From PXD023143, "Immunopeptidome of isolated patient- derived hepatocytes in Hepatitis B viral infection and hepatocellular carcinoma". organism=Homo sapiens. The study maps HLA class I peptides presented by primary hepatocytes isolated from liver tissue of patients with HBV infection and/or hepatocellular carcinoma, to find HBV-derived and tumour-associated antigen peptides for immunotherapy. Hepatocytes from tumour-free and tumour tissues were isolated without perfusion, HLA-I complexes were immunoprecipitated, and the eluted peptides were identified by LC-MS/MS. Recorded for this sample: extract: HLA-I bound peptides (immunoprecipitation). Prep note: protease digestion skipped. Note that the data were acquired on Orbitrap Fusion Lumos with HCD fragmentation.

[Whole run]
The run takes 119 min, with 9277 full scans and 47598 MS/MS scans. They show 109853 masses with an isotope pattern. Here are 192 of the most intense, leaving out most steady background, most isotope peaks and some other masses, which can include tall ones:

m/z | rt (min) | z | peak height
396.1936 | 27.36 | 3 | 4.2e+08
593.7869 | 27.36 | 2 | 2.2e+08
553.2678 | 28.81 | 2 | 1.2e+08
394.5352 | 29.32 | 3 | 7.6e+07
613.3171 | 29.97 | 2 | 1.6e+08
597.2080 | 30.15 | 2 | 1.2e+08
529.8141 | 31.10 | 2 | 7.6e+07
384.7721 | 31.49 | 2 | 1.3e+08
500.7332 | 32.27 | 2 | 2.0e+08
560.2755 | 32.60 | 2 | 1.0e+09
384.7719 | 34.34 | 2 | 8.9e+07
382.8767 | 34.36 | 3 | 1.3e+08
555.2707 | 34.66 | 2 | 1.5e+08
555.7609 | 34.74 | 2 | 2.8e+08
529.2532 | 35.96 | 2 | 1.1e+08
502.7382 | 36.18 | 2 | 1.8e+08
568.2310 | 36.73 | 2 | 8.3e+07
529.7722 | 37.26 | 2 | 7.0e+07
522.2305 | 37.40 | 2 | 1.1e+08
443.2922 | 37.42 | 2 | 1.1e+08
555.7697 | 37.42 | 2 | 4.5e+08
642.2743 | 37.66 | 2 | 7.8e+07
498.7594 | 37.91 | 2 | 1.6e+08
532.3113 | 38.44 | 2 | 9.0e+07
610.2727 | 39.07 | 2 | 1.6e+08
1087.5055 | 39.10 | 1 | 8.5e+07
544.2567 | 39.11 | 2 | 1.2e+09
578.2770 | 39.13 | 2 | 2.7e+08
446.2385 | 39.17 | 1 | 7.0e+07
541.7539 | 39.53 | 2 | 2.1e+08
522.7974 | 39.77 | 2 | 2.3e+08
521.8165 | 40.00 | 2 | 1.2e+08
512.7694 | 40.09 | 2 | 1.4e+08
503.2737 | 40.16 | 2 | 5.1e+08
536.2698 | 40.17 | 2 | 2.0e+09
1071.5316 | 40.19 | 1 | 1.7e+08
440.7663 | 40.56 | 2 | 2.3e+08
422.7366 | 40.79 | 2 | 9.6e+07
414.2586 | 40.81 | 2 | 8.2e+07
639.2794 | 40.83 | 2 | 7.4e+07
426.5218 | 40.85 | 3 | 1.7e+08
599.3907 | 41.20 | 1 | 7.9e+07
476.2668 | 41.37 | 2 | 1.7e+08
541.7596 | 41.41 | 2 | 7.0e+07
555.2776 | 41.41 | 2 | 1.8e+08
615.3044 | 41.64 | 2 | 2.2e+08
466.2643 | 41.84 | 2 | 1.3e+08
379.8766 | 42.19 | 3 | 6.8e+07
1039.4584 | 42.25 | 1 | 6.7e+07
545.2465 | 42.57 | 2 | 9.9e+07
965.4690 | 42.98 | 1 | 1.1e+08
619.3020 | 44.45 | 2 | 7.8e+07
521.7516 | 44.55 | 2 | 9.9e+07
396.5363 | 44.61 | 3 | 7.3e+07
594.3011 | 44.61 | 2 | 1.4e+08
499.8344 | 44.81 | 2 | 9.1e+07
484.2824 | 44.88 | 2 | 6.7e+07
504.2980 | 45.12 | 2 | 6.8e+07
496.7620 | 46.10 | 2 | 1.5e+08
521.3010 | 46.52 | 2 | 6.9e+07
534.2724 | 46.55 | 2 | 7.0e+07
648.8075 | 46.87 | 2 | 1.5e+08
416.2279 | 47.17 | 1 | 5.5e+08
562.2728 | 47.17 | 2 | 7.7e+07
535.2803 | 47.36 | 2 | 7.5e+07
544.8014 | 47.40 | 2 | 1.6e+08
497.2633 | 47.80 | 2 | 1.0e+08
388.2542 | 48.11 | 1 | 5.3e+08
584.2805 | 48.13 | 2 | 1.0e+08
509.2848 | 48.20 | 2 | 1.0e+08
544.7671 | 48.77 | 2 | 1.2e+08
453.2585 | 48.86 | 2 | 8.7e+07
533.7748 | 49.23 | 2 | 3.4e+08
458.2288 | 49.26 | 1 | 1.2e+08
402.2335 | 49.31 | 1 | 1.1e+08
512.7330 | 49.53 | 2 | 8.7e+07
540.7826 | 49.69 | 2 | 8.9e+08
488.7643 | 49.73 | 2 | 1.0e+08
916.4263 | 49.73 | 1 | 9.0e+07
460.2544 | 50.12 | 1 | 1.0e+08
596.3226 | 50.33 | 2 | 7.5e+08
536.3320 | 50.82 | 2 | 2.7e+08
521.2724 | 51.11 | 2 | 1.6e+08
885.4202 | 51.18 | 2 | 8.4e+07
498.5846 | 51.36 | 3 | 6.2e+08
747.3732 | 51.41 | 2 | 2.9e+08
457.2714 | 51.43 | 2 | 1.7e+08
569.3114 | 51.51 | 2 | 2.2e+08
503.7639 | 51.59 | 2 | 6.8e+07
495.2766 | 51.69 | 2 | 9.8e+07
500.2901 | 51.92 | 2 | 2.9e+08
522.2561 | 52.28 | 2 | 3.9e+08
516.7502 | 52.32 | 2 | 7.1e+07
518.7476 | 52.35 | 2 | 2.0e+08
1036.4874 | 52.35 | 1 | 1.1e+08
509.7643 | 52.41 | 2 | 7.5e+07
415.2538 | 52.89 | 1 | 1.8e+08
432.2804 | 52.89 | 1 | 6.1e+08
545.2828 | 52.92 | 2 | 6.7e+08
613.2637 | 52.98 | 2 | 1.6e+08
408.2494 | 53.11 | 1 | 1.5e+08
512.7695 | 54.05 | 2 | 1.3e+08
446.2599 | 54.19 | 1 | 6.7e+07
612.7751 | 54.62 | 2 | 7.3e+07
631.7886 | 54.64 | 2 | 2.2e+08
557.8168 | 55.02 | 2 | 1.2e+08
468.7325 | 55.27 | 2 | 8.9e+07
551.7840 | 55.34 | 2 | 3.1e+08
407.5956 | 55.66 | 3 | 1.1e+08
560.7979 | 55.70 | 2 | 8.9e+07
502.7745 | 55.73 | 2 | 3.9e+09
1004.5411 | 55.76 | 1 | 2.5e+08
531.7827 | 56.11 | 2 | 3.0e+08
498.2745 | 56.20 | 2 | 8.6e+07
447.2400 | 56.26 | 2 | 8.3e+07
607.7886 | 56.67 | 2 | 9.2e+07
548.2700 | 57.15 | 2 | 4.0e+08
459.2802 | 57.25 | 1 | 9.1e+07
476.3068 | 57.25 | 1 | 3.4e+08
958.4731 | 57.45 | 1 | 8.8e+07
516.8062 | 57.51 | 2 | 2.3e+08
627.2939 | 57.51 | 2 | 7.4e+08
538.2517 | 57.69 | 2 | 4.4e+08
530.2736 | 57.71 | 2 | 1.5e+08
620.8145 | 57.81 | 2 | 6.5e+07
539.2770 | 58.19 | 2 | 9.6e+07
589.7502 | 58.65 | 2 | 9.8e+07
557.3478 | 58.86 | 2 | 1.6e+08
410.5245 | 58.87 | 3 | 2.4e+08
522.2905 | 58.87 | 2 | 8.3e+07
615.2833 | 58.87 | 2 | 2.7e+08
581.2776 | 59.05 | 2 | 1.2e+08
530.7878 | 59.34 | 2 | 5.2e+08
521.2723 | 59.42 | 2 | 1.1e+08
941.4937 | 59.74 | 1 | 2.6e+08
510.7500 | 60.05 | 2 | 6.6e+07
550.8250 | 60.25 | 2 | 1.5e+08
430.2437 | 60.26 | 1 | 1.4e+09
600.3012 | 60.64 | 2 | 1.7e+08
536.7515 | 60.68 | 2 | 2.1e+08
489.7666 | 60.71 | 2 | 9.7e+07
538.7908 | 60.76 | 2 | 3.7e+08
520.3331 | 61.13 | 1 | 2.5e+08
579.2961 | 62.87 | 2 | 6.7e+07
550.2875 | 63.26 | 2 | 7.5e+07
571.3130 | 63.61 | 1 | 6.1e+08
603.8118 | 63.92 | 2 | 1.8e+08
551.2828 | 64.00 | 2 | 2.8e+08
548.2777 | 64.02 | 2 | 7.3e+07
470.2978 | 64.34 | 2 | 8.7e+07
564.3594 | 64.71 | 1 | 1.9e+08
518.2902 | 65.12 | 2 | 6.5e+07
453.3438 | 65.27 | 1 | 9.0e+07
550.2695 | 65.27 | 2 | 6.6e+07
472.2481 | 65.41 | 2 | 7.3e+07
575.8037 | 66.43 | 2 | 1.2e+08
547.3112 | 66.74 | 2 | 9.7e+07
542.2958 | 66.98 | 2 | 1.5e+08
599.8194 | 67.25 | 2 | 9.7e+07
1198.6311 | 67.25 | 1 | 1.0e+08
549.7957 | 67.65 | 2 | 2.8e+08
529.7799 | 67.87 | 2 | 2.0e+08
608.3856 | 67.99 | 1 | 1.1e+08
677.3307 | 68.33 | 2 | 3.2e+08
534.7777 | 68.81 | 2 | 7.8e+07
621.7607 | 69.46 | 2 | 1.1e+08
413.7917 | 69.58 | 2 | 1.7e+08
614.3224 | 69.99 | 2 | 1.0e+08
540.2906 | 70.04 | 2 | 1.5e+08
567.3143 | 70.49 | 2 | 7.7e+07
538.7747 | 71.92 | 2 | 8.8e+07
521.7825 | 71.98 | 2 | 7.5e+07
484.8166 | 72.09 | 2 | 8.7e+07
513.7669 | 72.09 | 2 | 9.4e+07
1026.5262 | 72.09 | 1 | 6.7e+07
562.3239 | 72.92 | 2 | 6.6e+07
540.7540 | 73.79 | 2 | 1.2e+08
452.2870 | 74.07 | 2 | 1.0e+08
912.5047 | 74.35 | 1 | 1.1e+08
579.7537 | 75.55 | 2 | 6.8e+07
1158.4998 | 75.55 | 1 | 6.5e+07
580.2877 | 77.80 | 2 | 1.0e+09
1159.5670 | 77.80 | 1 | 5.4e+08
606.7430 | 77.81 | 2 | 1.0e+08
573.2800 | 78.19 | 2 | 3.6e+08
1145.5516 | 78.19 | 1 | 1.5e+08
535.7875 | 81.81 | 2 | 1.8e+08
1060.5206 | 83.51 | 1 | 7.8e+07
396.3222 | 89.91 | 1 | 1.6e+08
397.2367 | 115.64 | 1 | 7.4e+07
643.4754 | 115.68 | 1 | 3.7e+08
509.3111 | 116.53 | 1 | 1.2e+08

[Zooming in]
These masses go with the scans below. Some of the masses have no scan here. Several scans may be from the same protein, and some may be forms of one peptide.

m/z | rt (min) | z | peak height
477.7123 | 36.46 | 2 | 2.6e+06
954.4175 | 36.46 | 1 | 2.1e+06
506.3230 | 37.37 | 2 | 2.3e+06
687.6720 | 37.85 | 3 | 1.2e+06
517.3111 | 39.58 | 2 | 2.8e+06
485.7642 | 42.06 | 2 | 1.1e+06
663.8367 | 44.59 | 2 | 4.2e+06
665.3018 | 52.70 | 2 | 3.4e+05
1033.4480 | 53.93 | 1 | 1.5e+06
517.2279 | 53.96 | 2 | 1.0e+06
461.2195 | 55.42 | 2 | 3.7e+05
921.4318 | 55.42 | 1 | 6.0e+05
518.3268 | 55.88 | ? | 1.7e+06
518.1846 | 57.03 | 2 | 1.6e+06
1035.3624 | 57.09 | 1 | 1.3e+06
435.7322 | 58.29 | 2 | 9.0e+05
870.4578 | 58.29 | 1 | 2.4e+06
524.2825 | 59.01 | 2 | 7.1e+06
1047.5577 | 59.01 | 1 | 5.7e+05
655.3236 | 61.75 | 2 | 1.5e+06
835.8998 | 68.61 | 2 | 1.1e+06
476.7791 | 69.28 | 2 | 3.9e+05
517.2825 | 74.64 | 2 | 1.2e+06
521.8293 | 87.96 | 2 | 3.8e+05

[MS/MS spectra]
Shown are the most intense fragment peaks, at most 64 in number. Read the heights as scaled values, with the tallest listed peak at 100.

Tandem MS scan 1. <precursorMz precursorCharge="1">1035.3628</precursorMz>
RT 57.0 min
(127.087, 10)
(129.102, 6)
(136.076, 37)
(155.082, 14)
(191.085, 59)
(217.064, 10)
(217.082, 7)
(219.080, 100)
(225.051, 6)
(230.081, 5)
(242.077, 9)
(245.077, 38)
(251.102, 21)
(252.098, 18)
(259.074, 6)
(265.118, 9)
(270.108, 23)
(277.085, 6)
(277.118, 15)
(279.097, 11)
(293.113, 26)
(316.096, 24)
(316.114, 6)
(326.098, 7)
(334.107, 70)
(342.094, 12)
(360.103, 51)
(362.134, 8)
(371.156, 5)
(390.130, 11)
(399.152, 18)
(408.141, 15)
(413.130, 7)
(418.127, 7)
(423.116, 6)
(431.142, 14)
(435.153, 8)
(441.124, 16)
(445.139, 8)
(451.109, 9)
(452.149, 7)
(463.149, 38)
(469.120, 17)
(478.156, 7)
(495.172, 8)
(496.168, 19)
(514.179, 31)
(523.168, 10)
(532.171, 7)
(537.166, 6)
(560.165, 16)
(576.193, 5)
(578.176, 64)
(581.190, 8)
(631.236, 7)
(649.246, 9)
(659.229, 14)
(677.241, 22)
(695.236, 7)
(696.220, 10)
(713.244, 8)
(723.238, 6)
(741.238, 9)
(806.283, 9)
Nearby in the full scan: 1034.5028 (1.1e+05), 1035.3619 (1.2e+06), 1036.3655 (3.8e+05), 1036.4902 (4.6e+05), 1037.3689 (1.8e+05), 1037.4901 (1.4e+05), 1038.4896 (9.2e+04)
Identified fragments:
* 219.080 = b2 +M(+15.99)A
* 334.107 = b3 +D
* 463.149 = b4 +E
* 578.176 = b5 +D
* 741.238 = b6 +Y
* 277.118 = y2-H2O
* 155.082 = b2-CH4SO
* 270.108 = b3-CH4SO
* 399.152 = b4-CH4SO
* 445.139 = b4-H2O
* 514.179 = b5-CH4SO
* 560.165 = b5-H2O
* 677.241 = b6-CH4SO
* 806.283 = b7-CH4SO
* 191.085 = a2
* 435.153 = a4
* 713.244 = a6
* 316.114 = int ADE
* 342.094 = int DED-H2O
* 360.103 = int DED
* 390.130 = int EDY-H2O
* 408.141 = int EDY
* 431.142 = int ADED
* 523.168 = int DEDY
* 136.076 = immonium Y
Peptide: M(+15.99)ADEDYEF (99%)
From: DNA topoisomerase 1 (TOP1, P11387)

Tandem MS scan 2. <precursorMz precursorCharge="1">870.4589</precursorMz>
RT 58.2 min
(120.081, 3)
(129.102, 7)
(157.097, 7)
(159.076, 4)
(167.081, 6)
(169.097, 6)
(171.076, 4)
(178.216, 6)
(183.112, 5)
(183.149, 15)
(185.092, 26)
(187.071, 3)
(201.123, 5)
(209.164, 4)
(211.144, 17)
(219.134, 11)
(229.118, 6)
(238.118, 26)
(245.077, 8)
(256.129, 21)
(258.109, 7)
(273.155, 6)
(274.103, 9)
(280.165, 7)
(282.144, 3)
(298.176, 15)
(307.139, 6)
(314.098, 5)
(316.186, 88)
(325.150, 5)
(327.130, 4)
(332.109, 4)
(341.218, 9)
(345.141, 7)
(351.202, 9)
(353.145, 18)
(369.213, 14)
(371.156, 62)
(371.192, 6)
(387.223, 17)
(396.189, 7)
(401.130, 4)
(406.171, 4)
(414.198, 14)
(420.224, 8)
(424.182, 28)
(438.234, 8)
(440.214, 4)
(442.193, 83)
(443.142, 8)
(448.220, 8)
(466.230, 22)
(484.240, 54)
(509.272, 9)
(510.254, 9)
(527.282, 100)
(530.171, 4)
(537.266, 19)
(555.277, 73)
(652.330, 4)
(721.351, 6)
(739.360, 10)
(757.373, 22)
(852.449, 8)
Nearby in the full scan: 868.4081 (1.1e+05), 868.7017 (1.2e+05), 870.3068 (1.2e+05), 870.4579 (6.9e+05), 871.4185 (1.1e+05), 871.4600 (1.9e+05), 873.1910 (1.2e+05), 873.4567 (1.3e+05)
Identified fragments:
* 219.134 = y2 +SL
* 316.186 = y3 +P
* 387.223 = y4 +A
* 757.373 = y8
* 211.144 = b2 +LP
* 298.176 = b3 +S
* 369.213 = b4 +A
* 484.240 = b5 +D
* 555.277 = b6 +A
* 652.330 = b7 +P
* 739.360 = b8 +S
* 201.123 = y2-H2O
* 351.202 = b4-H2O
* 466.230 = b5-H2O
* 537.266 = b6-H2O
* 721.351 = b8-H2O
* 183.149 = a2
* 341.218 = a4
* 527.282 = a6
* 852.449 = p-H2O
* 238.118 = int PSA-H2O
* 256.129 = int PSA
* 258.109 = int ADA
* 274.103 = int SAD
* 345.141 = int SADA
* 371.156 = int PSAD
* 442.193 = int PSADA
Peptide: LPSADAPSL (99%)
From: Solute carrier family 12 member 4 (SLC12A4, Q9UP95)

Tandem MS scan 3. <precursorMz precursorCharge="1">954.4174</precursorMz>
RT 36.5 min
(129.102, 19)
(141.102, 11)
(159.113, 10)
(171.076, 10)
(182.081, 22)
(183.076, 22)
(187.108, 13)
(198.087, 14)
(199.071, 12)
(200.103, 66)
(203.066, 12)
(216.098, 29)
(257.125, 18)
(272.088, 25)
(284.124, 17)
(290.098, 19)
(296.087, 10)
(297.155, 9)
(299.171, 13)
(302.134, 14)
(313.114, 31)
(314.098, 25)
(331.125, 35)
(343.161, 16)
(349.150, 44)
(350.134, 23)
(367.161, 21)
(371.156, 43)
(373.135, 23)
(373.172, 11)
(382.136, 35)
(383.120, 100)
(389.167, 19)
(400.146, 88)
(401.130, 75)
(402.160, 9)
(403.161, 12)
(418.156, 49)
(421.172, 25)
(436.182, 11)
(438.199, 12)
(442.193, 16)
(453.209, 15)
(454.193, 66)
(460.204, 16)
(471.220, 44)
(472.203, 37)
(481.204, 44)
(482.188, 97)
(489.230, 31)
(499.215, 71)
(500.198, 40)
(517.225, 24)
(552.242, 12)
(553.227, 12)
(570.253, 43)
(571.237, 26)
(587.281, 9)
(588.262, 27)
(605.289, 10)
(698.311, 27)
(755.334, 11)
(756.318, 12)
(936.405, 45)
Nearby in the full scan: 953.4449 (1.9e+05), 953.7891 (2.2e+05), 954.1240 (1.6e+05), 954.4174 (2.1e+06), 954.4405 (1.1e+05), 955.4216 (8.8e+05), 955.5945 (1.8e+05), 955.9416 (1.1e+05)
Identified fragments:
* 182.081 = y1 +Y
* 367.161 = y3 +QG
* 438.199 = y4 +A
* 216.098 = b2 +QS
* 331.125 = b3 +D
* 418.156 = b4 +S
* 517.225 = b5 +V
* 588.262 = b6 +A
* 349.150 = y3-H2O
* 421.172 = y4-NH3
* 400.146 = b4-H2O
* 401.130 = b4-NH3
* 499.215 = b5-H2O
* 500.198 = b5-NH3
* 570.253 = b6-H2O
* 571.237 = b6-NH3
* 698.311 = b7-H2O
* 755.334 = b8-H2O
* 756.318 = b8-NH3
* 489.230 = a5
* 936.405 = p-H2O
* 257.125 = int AQG
* 272.088 = int SDS-H2O
* 284.124 = int DSV-H2O
* 290.098 = int SDS
* 299.171 = int VAQ
* 302.134 = int DSV
* 373.172 = int DSVA
* 389.167 = int SDSV
Peptide: QSDSVAQGY (99%)
From: Isocitrate dehydrogenase [NADP] cytoplasmic (IDH1, O75874)

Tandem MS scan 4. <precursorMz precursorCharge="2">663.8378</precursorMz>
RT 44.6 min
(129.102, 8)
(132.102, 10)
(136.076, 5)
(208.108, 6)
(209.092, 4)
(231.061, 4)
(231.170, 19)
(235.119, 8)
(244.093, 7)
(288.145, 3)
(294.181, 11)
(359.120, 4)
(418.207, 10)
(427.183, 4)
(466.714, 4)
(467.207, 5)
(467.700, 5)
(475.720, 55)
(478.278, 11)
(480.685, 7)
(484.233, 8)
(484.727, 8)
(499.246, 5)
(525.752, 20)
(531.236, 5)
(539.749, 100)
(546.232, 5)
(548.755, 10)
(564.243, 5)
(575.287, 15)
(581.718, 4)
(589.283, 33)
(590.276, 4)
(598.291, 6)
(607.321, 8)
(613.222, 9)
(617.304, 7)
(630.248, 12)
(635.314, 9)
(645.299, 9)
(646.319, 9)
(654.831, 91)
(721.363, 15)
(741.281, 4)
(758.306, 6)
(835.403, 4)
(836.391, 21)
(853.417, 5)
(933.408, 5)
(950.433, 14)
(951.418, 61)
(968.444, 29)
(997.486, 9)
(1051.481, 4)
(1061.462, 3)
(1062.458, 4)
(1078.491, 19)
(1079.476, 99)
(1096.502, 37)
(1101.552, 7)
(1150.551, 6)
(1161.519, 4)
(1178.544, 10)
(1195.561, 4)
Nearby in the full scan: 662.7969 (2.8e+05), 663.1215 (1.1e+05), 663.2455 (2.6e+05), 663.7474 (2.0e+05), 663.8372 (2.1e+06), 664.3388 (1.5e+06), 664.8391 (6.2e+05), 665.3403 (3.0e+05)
Identified fragments:
* 132.102 = y1 +L
* 231.170 = y2 +V
* 589.283 = y5 +DDQ
* 1101.552 = y9
* 853.417 = b7
* 968.444 = b8 +D
* 484.727 = b8^2+
* 1096.502 = b9 +Q
* 548.755 = b9^2+
* 1195.561 = b10 +V
* 598.291 = b10^2+
* 208.108 = b2-H2O
* 209.092 = b2-NH3
* 478.278 = b4-NH3
* 607.321 = b5-NH3
* 721.363 = b6-NH3
* 835.403 = b7-H2O
* 836.391 = b7-NH3
* 418.207 = b7-H2O^2+
* 950.433 = b8-H2O
* 951.418 = b8-NH3
* 475.720 = b8-H2O^2+
* 1078.491 = b9-H2O
* 1079.476 = b9-NH3
* 539.749 = b9-H2O^2+
* 1178.544 = b10-NH3
* 654.831 = p-H2O^2+
* 231.061 = int DD
* 244.093 = int EN
* 359.120 = int END
Peptide: QPIRENDDQVL (99%)
From: DmX-like protein 1 (DMXL1, Q9Y485)

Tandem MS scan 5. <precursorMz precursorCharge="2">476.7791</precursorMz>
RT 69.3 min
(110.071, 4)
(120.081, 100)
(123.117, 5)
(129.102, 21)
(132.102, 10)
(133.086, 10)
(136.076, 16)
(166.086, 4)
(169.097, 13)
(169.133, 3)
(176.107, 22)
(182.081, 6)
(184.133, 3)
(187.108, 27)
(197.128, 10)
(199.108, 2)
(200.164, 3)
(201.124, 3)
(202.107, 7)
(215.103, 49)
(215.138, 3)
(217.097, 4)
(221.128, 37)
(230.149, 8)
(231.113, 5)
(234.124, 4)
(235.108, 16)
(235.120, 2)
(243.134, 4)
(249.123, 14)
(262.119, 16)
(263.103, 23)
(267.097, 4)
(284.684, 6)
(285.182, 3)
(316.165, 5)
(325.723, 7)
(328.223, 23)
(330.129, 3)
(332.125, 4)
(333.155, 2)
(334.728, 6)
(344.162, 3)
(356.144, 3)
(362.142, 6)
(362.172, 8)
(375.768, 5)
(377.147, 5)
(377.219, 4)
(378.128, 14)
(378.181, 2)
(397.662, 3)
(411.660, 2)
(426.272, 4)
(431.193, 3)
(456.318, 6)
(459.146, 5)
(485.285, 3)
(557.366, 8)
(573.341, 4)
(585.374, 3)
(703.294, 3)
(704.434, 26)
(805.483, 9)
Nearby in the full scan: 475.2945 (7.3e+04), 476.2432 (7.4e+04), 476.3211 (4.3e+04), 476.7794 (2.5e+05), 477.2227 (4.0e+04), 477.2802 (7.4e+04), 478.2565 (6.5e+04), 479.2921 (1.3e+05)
Identified fragments:
* 132.102 = y1 +L
* 328.223 = y3 +PV
* 456.318 = y4 +K
* 557.366 = y5 +T
* 704.434 = y6 +F
* 805.483 = y7 +T
* 249.123 = b2 +FT
* 231.113 = b2-H2O
* 378.181 = b3-H2O
* 221.128 = a2
* 377.219 = int FTK
* 426.272 = int TKPV
* 120.081 = immonium F
Peptide: FTFTKPVL (99%)
From: WD repeat domain phosphoinositide-interacting protein 4 (WDR45, Q9Y484)

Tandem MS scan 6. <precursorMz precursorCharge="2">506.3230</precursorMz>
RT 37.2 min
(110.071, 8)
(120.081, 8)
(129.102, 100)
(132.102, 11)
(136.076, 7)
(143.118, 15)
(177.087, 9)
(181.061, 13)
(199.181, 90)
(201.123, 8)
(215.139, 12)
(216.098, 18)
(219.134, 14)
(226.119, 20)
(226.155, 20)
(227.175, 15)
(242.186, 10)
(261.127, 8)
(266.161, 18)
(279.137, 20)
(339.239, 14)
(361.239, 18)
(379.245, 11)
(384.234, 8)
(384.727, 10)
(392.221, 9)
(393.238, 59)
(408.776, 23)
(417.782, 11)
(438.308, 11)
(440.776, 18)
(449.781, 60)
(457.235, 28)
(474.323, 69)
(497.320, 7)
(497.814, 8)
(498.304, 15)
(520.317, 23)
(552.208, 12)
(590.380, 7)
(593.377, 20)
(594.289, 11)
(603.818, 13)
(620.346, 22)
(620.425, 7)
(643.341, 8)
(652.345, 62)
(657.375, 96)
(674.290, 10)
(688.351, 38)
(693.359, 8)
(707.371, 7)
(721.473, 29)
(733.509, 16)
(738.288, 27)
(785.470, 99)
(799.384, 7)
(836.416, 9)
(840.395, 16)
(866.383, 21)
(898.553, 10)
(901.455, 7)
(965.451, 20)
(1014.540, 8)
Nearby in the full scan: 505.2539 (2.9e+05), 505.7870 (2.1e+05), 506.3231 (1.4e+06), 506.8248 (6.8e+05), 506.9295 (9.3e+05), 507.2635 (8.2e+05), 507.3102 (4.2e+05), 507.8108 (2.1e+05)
Identified fragments:
* 132.102 = y1 +L
* 279.137 = y2 +M(+15.99)
* 392.221 = y3 +I
* 520.317 = y4 +K
* 657.375 = y5 +H
* 785.470 = y6 +K
* 393.238 = y6^2+
* 898.553 = y7 +I
* 449.781 = y7^2+
* 227.175 = b2 +LI
* 620.425 = b5 +KHK
* 733.509 = b6 +I
* 440.776 = b7^2+ +M(+15.99)
* 215.139 = y2-CH4SO
* 261.127 = y2-H2O
* 593.377 = y5-CH4SO
* 721.473 = y6-CH4SO
* 361.239 = y6-CH4SO^2+
* 384.727 = y6-NH3^2+
* 417.782 = y7-CH4SO^2+
* 474.323 = b4-H2O
* 199.181 = a2
* 497.320 = p-H2O^2+
* 497.814 = p-NH3^2+
* 242.186 = int IK
* 266.161 = int KH
* 379.245 = int IKH
* 110.071 = immonium H
Peptide: LIKHKIM(+15.99)L (99%)
From: V-type proton ATPase catalytic subunit A (ATP6V1A, P38606)

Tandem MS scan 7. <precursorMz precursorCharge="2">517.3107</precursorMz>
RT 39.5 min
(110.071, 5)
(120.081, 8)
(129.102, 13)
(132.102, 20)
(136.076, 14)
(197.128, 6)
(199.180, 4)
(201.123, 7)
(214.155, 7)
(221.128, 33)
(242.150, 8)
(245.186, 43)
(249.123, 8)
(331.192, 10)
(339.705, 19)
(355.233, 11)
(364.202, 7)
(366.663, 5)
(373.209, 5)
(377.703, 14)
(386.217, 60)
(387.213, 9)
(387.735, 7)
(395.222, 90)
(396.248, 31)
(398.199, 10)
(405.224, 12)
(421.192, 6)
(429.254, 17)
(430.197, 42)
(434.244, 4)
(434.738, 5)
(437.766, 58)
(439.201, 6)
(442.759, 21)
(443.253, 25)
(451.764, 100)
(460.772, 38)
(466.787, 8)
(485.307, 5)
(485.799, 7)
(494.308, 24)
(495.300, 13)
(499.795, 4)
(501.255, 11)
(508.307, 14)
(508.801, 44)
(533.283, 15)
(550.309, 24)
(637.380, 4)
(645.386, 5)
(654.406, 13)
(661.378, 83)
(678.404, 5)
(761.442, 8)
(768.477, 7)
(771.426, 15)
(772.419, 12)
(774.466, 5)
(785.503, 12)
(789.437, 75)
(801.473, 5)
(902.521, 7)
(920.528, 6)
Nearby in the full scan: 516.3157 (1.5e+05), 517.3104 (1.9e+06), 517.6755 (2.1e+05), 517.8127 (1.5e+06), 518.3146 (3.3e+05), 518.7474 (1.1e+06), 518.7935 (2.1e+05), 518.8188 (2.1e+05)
Identified fragments:
* 132.102 = y1 +L
* 245.186 = y2 +L
* 785.503 = y6
* 466.787 = y7^2+ +F
* 249.123 = b2 +TF
* 405.224 = b3 +R
* 533.283 = b4 +Q
* 661.378 = b5 +K
* 331.192 = b5^2+
* 789.437 = b6 +Q
* 395.222 = b6^2+
* 902.521 = b7 +L
* 451.764 = b7^2+
* 355.233 = y3-H2O
* 768.477 = y6-NH3
* 387.213 = b3-H2O
* 771.426 = b6-H2O
* 386.217 = b6-H2O^2+
* 442.759 = b7-H2O^2+
* 443.253 = b7-NH3^2+
* 221.128 = a2
* 761.442 = a6
* 508.307 = p-H2O^2+
* 508.801 = p-NH3^2+
* 214.155 = int QL-CO
* 242.150 = int QL
* 120.081 = immonium F
Peptide: TFRQKQLL (99%)
From: Transcriptional repressor CTCF (CTCF, P49711)

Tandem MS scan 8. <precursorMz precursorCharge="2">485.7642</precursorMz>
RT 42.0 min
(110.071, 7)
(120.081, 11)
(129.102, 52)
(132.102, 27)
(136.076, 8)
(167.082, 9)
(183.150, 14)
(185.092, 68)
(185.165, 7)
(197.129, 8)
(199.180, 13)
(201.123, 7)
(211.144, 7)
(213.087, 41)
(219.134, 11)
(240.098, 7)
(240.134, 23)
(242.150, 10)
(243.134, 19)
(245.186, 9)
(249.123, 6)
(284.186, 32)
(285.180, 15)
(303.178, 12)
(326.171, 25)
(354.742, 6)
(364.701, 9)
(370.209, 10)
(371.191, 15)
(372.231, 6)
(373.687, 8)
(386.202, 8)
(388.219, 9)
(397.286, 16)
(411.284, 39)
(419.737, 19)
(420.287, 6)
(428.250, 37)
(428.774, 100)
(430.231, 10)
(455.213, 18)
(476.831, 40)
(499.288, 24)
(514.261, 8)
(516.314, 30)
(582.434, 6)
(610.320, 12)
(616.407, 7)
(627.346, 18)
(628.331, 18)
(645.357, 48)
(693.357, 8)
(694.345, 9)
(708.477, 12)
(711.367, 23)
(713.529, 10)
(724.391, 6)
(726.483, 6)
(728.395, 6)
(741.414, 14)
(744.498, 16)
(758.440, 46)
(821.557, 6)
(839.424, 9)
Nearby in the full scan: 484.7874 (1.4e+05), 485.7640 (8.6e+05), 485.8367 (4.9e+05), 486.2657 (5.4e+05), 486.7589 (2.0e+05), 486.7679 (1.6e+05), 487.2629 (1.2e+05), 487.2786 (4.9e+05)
Identified fragments:
* 132.102 = y1 +L
* 388.219 = y3 +QQ
* 516.314 = y4 +K
* 645.357 = y5 +E
* 758.440 = y6 +L
* 428.250 = y7^2+ +P
* 213.087 = b2 +DP
* 326.171 = b3 +L
* 455.213 = b4 +E
* 711.367 = b6 +KQ
* 839.424 = b7 +Q
* 242.150 = y2-H2O
* 243.134 = y2-NH3
* 370.209 = y3-H2O
* 371.191 = y3-NH3
* 499.288 = y4-NH3
* 627.346 = y5-H2O
* 628.331 = y5-NH3
* 741.414 = y6-NH3
* 419.737 = y7-NH3^2+
* 693.357 = b6-H2O
* 694.345 = b6-NH3
* 185.092 = a2
* 183.150 = int PL-CO
* 211.144 = int PL
* 386.202 = int EKQ
* 514.261 = int EKQQ
Peptide: DPLEKQQL (99%)
From: Cytoplasmic polyadenylation element-binding protein 4 (CPEB4, Q17RY0)

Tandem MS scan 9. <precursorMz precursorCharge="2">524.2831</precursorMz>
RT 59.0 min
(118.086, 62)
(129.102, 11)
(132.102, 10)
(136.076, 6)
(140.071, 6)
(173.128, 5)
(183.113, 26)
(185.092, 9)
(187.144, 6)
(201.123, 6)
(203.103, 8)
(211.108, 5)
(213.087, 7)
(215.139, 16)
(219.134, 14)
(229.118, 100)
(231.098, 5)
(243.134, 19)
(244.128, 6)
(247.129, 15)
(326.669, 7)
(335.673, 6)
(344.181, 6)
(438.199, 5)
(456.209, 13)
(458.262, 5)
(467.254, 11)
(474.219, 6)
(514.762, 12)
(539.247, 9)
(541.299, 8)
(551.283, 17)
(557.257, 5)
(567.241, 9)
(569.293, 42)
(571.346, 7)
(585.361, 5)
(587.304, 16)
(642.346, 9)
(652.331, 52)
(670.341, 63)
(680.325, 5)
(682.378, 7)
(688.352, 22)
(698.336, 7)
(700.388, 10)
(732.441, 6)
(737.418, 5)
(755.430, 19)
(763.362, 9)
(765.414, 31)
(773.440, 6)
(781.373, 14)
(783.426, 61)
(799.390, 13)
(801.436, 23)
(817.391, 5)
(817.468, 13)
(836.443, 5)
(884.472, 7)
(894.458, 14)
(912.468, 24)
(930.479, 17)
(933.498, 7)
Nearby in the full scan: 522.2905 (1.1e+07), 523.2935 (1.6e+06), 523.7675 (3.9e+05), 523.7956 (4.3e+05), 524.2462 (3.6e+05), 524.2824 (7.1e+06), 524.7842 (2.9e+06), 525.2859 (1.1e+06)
Identified fragments:
* 118.086 = y1 +V
* 247.129 = y2 +E
* 817.468 = y7
* 231.098 = b2 +ET
* 474.219 = b4 +DK
* 587.304 = b5 +I
* 688.352 = b6 +T
* 801.436 = b7 +L
* 930.479 = b8 +E
* 229.118 = y2-H2O
* 213.087 = b2-H2O
* 456.209 = b4-H2O
* 569.293 = b5-H2O
* 670.341 = b6-H2O
* 335.673 = b6-H2O^2+
* 783.426 = b7-H2O
* 912.468 = b8-H2O
* 203.103 = a2
* 773.440 = a7
* 187.144 = int IT-CO
* 215.139 = int IT
* 243.134 = int LE
* 244.128 = int DK
* 344.181 = int TLE
* 458.262 = int TDKI
Peptide: ETDKITLEV (99%)
From: V-type proton ATPase catalytic subunit A (ATP6V1A, P38606)

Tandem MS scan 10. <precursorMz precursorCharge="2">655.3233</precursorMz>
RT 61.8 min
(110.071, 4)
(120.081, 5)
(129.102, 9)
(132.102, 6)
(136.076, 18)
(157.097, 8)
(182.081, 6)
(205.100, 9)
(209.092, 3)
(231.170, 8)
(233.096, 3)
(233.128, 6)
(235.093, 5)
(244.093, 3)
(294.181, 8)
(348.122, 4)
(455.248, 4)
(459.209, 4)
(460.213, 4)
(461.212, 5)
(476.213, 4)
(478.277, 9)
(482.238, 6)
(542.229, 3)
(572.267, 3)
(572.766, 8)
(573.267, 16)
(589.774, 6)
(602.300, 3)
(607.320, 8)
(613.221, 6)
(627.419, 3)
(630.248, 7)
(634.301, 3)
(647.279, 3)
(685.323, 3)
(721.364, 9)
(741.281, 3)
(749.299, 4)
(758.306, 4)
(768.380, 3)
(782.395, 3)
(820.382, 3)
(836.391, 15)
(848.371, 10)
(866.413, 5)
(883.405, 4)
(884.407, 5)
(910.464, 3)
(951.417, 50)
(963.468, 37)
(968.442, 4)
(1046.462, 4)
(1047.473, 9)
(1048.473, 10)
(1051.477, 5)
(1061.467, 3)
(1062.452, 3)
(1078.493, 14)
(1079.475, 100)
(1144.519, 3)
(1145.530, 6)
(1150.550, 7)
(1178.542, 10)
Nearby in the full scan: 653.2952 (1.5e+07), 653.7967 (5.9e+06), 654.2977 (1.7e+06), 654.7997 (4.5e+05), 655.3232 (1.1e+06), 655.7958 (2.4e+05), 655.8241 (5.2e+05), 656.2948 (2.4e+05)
Against scan 4, this peptide measures about 17.03 Da lighter. Shared peaks include that scan's y1 and y2. Shifted by that mass, divided by the ion's charge: that scan's b7 to 836.391, b8 to 951.417, b8^2+ to 476.213, b9 to 1079.475, b10 to 1178.542.
Identified fragments:
* 132.102 = y1 +L
* 231.170 = y2 +V
* 209.092 = b2 +(-17.03)-QP
* 478.277 = b4 +IR
* 607.320 = b5 +E
* 721.364 = b6 +N
* 836.391 = b7 +D
* 951.417 = b8 +D
* 476.213 = b8^2+
* 1079.475 = b9 +Q
* 1178.542 = b10 +V
* 589.774 = b10^2+
* 1061.467 = b9-H2O
* 1062.452 = b9-NH3
* 294.181 = a3
* 1051.477 = a9
* 1150.550 = a10
* 244.093 = int EN
Peptide: (-17.03)-QPIRENDDQVL (99%)
From: DmX-like protein 1 (DMXL1, Q9Y485)

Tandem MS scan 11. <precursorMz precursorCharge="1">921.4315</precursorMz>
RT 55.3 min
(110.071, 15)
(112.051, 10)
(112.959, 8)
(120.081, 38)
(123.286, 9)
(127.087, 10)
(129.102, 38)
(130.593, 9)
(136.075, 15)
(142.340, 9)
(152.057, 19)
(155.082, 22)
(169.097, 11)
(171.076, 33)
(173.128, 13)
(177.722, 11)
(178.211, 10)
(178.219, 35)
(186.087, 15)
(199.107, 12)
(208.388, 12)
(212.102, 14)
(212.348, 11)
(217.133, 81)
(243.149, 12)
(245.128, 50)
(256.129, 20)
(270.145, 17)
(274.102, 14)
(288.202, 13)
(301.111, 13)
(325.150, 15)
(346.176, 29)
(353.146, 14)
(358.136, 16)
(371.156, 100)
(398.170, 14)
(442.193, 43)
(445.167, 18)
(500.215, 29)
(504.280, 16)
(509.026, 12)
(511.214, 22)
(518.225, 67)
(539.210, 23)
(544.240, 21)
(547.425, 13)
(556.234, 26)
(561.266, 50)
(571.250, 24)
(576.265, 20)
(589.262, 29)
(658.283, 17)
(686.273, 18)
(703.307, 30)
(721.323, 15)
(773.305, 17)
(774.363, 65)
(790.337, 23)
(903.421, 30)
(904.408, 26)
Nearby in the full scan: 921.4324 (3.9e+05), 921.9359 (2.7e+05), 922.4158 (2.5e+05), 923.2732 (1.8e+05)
Identified fragments:
* 576.265 = y6
* 774.363 = y8 +PT
* 245.128 = b2 +FP
* 346.176 = b3 +T
* 518.225 = b5 +GD
* 589.262 = b6 +A
* 703.307 = b7 +N
* 790.337 = b8 +S
* 500.215 = b5-H2O
* 571.250 = b6-H2O
* 686.273 = b7-NH3
* 773.305 = b8-NH3
* 217.133 = a2
* 561.266 = a6
* 903.421 = p-H2O
* 904.408 = p-NH3
* 256.129 = int PTG
* 274.102 = int TGD
* 358.136 = int GDAN
* 371.156 = int PTGD
* 442.193 = int PTGDA
* 556.234 = int PTGDAN
* 120.081 = immonium F
Peptide: FPTGDANSL (99%)
From: DmX-like protein 1 (DMXL1, Q9Y485)

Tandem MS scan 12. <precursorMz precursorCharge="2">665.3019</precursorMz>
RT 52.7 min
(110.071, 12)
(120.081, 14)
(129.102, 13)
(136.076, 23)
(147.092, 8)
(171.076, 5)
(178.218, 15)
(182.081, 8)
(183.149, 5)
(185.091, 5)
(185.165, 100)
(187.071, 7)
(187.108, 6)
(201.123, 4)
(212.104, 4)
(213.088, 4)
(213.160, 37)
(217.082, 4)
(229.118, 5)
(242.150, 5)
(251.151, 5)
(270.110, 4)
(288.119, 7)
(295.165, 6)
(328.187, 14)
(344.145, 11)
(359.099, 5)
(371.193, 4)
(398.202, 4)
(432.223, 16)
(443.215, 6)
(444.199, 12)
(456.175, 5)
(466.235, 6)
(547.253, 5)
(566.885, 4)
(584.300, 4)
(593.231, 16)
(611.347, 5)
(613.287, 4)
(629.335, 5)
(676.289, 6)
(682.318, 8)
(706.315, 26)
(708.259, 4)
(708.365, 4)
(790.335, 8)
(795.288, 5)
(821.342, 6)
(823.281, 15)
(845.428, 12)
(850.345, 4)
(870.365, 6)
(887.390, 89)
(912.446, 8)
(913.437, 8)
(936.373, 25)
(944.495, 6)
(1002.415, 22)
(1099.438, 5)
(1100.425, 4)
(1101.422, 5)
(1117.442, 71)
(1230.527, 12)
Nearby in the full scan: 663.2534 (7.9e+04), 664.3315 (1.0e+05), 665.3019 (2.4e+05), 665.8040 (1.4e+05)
Identified fragments:
* 182.081 = y1 +Y
* 295.165 = y2 +L
* 432.223 = y3 +H
* 547.253 = y4 +D
* 676.289 = y5 +E
* 790.335 = y6 +N
* 887.390 = y7 +P
* 444.199 = y7^2+
* 1002.415 = y8 +D
* 1117.442 = y9 +D
* 1230.527 = y10 +L
* 213.160 = b2 +VL
* 328.187 = b3 +D
* 443.215 = b4 +D
* 870.365 = y7-NH3
* 1099.438 = y9-H2O
* 1100.425 = y9-NH3
* 185.165 = a2
* 185.091 = int DP-CO
* 201.123 = int LD-CO
* 212.104 = int PN
* 213.088 = int DP
* 229.118 = int LD
* 251.151 = int HL
* 344.145 = int LDD
* 456.175 = int DPNE
* 593.231 = int PNEDH
* 706.315 = int PNEDHL
* 110.071 = immonium H
* 136.076 = immonium Y
* 1101.422 = y9-NH3 isotope
Peptide: VLDDPNEDHLY (99%)
From: Calcium/calmodulin-dependent protein kinase kinase 2 (CAMKK2, Q96RR4)

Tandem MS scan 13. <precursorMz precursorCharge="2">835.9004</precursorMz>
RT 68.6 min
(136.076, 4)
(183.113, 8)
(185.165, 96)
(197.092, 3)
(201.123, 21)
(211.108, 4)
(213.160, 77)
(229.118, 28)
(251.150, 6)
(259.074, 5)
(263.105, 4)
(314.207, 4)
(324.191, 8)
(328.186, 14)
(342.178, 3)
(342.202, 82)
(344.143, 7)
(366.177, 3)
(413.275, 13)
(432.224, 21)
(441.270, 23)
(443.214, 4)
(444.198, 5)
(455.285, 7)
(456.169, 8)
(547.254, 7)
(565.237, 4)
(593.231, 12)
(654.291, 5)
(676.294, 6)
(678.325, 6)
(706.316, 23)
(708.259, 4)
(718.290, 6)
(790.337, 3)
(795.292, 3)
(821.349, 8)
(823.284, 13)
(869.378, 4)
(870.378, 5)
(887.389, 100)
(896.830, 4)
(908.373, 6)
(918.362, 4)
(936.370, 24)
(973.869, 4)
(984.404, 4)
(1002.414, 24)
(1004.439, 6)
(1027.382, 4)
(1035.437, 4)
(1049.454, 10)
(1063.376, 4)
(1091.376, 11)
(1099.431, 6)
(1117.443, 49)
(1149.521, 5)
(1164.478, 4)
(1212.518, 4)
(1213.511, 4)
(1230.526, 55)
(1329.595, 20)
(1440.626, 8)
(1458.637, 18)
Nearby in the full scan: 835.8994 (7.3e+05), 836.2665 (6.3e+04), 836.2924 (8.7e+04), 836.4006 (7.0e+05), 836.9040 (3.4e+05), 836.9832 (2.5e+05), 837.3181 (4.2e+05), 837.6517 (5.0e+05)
Compared with scan 12, this peptide measures about 341.20 Da heavier. Shared peaks include that scan's y4, y5, y6, y7, y7^2+, y8, y9 and y10.
Identified fragments:
* 432.224 = y3 +HLY
* 547.254 = y4 +D
* 676.294 = y5 +E
* 790.337 = y6 +N
* 887.389 = y7 +P
* 444.198 = y7^2+
* 1002.414 = y8 +D
* 1117.443 = y9 +D
* 1230.526 = y10 +L
* 1329.595 = y11 +V
* 1458.637 = y12 +E
* 213.160 = b2 +LV
* 342.202 = b3 +E
* 441.270 = b4 +V
* 869.378 = y7-H2O
* 984.404 = y8-H2O
* 1099.431 = y9-H2O
* 1212.518 = y10-H2O
* 1213.511 = y10-NH3
* 1440.626 = y12-H2O
* 324.191 = b3-H2O
* 185.165 = a2
* 314.207 = a3
* 413.275 = a4
* 201.123 = int VE-CO
* 211.108 = int VE-H2O
* 229.118 = int VE
* 251.150 = int HL
* 328.186 = int VEV
* 344.143 = int LDD
* 366.177 = int DHL
* 443.214 = int VLDD
* 456.169 = int DPNE
* 593.231 = int PNEDH
* 706.316 = int PNEDHL
* 136.076 = immonium Y
Peptide: LVEVLDDPNEDHLY (99%)
From: Calcium/calmodulin-dependent protein kinase kinase 2 (CAMKK2, Q96RR4)

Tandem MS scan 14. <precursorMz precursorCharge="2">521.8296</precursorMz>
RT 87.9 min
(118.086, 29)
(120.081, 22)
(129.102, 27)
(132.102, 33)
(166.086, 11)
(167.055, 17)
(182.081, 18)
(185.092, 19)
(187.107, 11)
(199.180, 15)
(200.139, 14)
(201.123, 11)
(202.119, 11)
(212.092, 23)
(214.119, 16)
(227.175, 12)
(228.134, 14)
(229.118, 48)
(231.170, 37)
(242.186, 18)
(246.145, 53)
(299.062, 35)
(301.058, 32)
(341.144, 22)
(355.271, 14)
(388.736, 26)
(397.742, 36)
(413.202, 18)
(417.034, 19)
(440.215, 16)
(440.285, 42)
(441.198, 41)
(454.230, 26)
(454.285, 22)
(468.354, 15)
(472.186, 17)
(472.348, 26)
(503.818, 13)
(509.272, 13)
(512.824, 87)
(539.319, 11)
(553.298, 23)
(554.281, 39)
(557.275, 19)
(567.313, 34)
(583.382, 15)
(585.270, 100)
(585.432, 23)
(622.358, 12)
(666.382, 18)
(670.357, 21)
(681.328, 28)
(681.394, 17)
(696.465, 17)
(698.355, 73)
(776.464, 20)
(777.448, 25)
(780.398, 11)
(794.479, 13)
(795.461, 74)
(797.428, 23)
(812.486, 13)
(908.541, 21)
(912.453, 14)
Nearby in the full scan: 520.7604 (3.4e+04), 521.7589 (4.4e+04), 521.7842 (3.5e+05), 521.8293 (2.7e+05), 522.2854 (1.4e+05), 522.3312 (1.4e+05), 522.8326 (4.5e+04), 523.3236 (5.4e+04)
Identified fragments:
* 118.086 = y1 +V
* 231.170 = y2 +L
* 472.348 = y4 +KL
* 585.432 = y5 +L
* 812.486 = b7
* 440.215 = b4-H2O
* 441.198 = b4-NH3
* 553.298 = b5-H2O
* 554.281 = b5-NH3
* 681.394 = b6-H2O
* 794.479 = b7-H2O
* 795.461 = b7-NH3
* 397.742 = b7-H2O^2+
* 908.541 = b8-NH3
* 454.285 = b8-H2O^2+
* 202.119 = a2
* 512.824 = p-H2O^2+
* 355.271 = int LLK
* 468.354 = int LLKL
Peptide: QTDLLKLLV (85%)
From: Zinc finger ZZ-type and EF-hand domain-containing protein 1 (ZZEF1, O43149)

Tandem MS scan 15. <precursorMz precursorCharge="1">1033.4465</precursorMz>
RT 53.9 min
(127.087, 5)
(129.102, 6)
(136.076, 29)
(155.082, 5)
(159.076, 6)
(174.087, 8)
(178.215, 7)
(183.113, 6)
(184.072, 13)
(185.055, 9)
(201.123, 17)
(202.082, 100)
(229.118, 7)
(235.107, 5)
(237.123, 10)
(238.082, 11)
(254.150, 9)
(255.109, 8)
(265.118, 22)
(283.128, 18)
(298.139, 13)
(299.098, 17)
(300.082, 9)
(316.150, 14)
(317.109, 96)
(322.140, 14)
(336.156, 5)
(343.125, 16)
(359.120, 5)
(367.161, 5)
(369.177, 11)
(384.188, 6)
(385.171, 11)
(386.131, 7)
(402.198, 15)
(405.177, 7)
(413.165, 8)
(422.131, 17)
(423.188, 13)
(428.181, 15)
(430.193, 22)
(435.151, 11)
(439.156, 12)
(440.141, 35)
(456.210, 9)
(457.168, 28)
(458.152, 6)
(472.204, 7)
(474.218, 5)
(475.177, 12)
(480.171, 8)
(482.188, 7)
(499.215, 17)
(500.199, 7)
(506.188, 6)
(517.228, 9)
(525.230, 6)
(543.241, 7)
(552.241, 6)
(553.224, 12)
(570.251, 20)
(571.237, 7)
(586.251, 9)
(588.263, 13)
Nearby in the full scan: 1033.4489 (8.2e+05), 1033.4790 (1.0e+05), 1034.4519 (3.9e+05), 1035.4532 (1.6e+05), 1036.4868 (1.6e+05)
Identified fragments:
* 283.128 = y2 +TY
* 202.082 = b2 +NS
* 317.109 = b3 +D
* 430.193 = b4 +I
* 517.228 = b5 +S
* 588.263 = b6 +A
* 265.118 = y2-H2O
* 428.181 = y3-H2O
* 586.251 = y5-H2O
* 413.165 = b4-NH3
* 499.215 = b5-H2O
* 500.199 = b5-NH3
* 570.251 = b6-H2O
* 571.237 = b6-NH3
* 174.087 = a2
* 402.198 = a4
* 159.076 = int SA
* 183.113 = int IS-H2O
* 201.123 = int IS
* 229.118 = int DI
* 235.107 = int AY
* 298.139 = int SDI-H2O
* 316.150 = int SDI
* 322.140 = int SAY
* 336.156 = int AYT
* 423.188 = int SAYT
* 136.076 = immonium Y
Peptide: NSDISAYTY (99%)
From: Solute carrier family 12 member 4 (SLC12A4, Q9UP95)

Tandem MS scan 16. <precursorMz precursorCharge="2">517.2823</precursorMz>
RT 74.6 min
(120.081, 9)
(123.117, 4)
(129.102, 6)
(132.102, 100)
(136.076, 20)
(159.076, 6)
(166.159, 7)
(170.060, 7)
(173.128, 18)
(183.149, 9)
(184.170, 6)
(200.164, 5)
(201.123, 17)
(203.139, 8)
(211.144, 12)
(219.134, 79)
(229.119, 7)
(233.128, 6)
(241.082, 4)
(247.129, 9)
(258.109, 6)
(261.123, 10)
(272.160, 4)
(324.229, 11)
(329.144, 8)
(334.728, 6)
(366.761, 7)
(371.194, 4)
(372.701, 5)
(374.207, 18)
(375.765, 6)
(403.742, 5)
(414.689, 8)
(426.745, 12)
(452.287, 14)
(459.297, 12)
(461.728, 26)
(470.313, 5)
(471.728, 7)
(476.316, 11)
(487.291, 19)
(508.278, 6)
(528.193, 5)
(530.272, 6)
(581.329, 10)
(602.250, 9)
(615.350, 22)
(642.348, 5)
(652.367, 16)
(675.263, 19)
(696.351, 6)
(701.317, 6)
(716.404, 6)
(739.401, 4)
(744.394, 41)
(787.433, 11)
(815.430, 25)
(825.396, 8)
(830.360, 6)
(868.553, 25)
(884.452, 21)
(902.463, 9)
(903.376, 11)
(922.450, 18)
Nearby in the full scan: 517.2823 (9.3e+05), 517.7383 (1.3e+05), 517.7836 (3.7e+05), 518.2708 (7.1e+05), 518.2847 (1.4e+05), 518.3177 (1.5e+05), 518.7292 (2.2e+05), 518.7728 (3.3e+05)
Identified fragments:
* 132.102 = y1 +L
* 219.134 = y2 +S
* 261.123 = b2 +YP
* 374.207 = b3 +L
* 487.291 = b4 +I
* 615.350 = b5 +Q
* 744.394 = b6 +E
* 815.430 = b7 +A
* 902.463 = b8 +S
* 201.123 = y2-H2O
* 272.160 = y3-H2O
* 642.348 = y6-H2O
* 884.452 = b8-H2O
* 233.128 = a2
* 459.297 = a4
* 787.433 = a7
* 508.278 = p-H2O^2+
* 159.076 = int AS
* 183.149 = int PL-CO
* 211.144 = int PL
* 258.109 = int QE
* 324.229 = int PLI
* 329.144 = int QEA
* 371.194 = int IQE
* 452.287 = int PLIQ
* 581.329 = int PLIQE
* 652.367 = int PLIQEA
* 136.076 = immonium Y
Peptide: YPLIQEASL (95%)
From: Zinc finger and BTB domain-containing protein 2 (ZBTB2, Q8N680)

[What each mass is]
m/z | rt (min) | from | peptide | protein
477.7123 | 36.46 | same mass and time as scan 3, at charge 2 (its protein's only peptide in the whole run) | QSDSVAQGY | IDH1 (rests on one peptide)
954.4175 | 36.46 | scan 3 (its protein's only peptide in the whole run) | QSDSVAQGY | IDH1 (rests on one peptide)
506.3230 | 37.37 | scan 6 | LIKHKIM(+15.99)L | ATP6V1A
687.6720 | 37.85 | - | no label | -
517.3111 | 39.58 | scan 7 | TFRQKQLL | CTCF
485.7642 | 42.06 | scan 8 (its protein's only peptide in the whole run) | DPLEKQQL | CPEB4 (rests on one peptide)
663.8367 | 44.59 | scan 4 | QPIRENDDQVL | DMXL1
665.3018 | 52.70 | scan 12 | VLDDPNEDHLY | CAMKK2
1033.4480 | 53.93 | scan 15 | NSDISAYTY | SLC12A4
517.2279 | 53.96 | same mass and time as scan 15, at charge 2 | NSDISAYTY | SLC12A4
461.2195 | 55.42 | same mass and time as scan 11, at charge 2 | FPTGDANSL | DMXL1
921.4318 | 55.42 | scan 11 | FPTGDANSL | DMXL1
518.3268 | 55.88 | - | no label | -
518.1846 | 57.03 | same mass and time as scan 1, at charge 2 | M(+15.99)ADEDYEF | TOP1
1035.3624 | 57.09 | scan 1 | M(+15.99)ADEDYEF | TOP1
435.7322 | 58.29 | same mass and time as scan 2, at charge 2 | LPSADAPSL | SLC12A4
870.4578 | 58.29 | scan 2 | LPSADAPSL | SLC12A4
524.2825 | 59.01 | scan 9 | ETDKITLEV | ATP6V1A
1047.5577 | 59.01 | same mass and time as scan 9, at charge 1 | ETDKITLEV | ATP6V1A
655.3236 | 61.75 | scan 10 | (-17.03)-QPIRENDDQVL | DMXL1
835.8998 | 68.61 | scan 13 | LVEVLDDPNEDHLY | CAMKK2
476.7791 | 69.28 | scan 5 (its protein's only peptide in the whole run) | FTFTKPVL | WDR45 (rests on one peptide)
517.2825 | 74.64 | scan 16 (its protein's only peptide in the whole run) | YPLIQEASL | ZBTB2 (rests on one peptide)
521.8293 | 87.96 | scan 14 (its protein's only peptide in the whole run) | QTDLLKLLV | ZZEF1 (rests on one peptide)

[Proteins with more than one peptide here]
- Scans 2 and 15: 2 peptides of Solute carrier family 12 member 4 (SLC12A4, Q9UP95). These scans cover residues 396-404 and 915-923 of its 1085 residues.
- Scans 4, 10 and 11: 2 peptides of DmX-like protein 1 (DMXL1, Q9Y485). These scans cover residues 534-542 and 1793-1803 of its 3027 residues.
- Scans 6 and 9: 2 peptides of V-type proton ATPase catalytic subunit A (ATP6V1A, P38606). These scans cover residues 161-168 and 503-511 of its 617 residues.
- Scans 12 and 13: 2 peptides of Calcium/calmodulin-dependent protein kinase kinase 2 (CAMKK2, Q96RR4). These scans cover residues 251-264 of its 588 residues.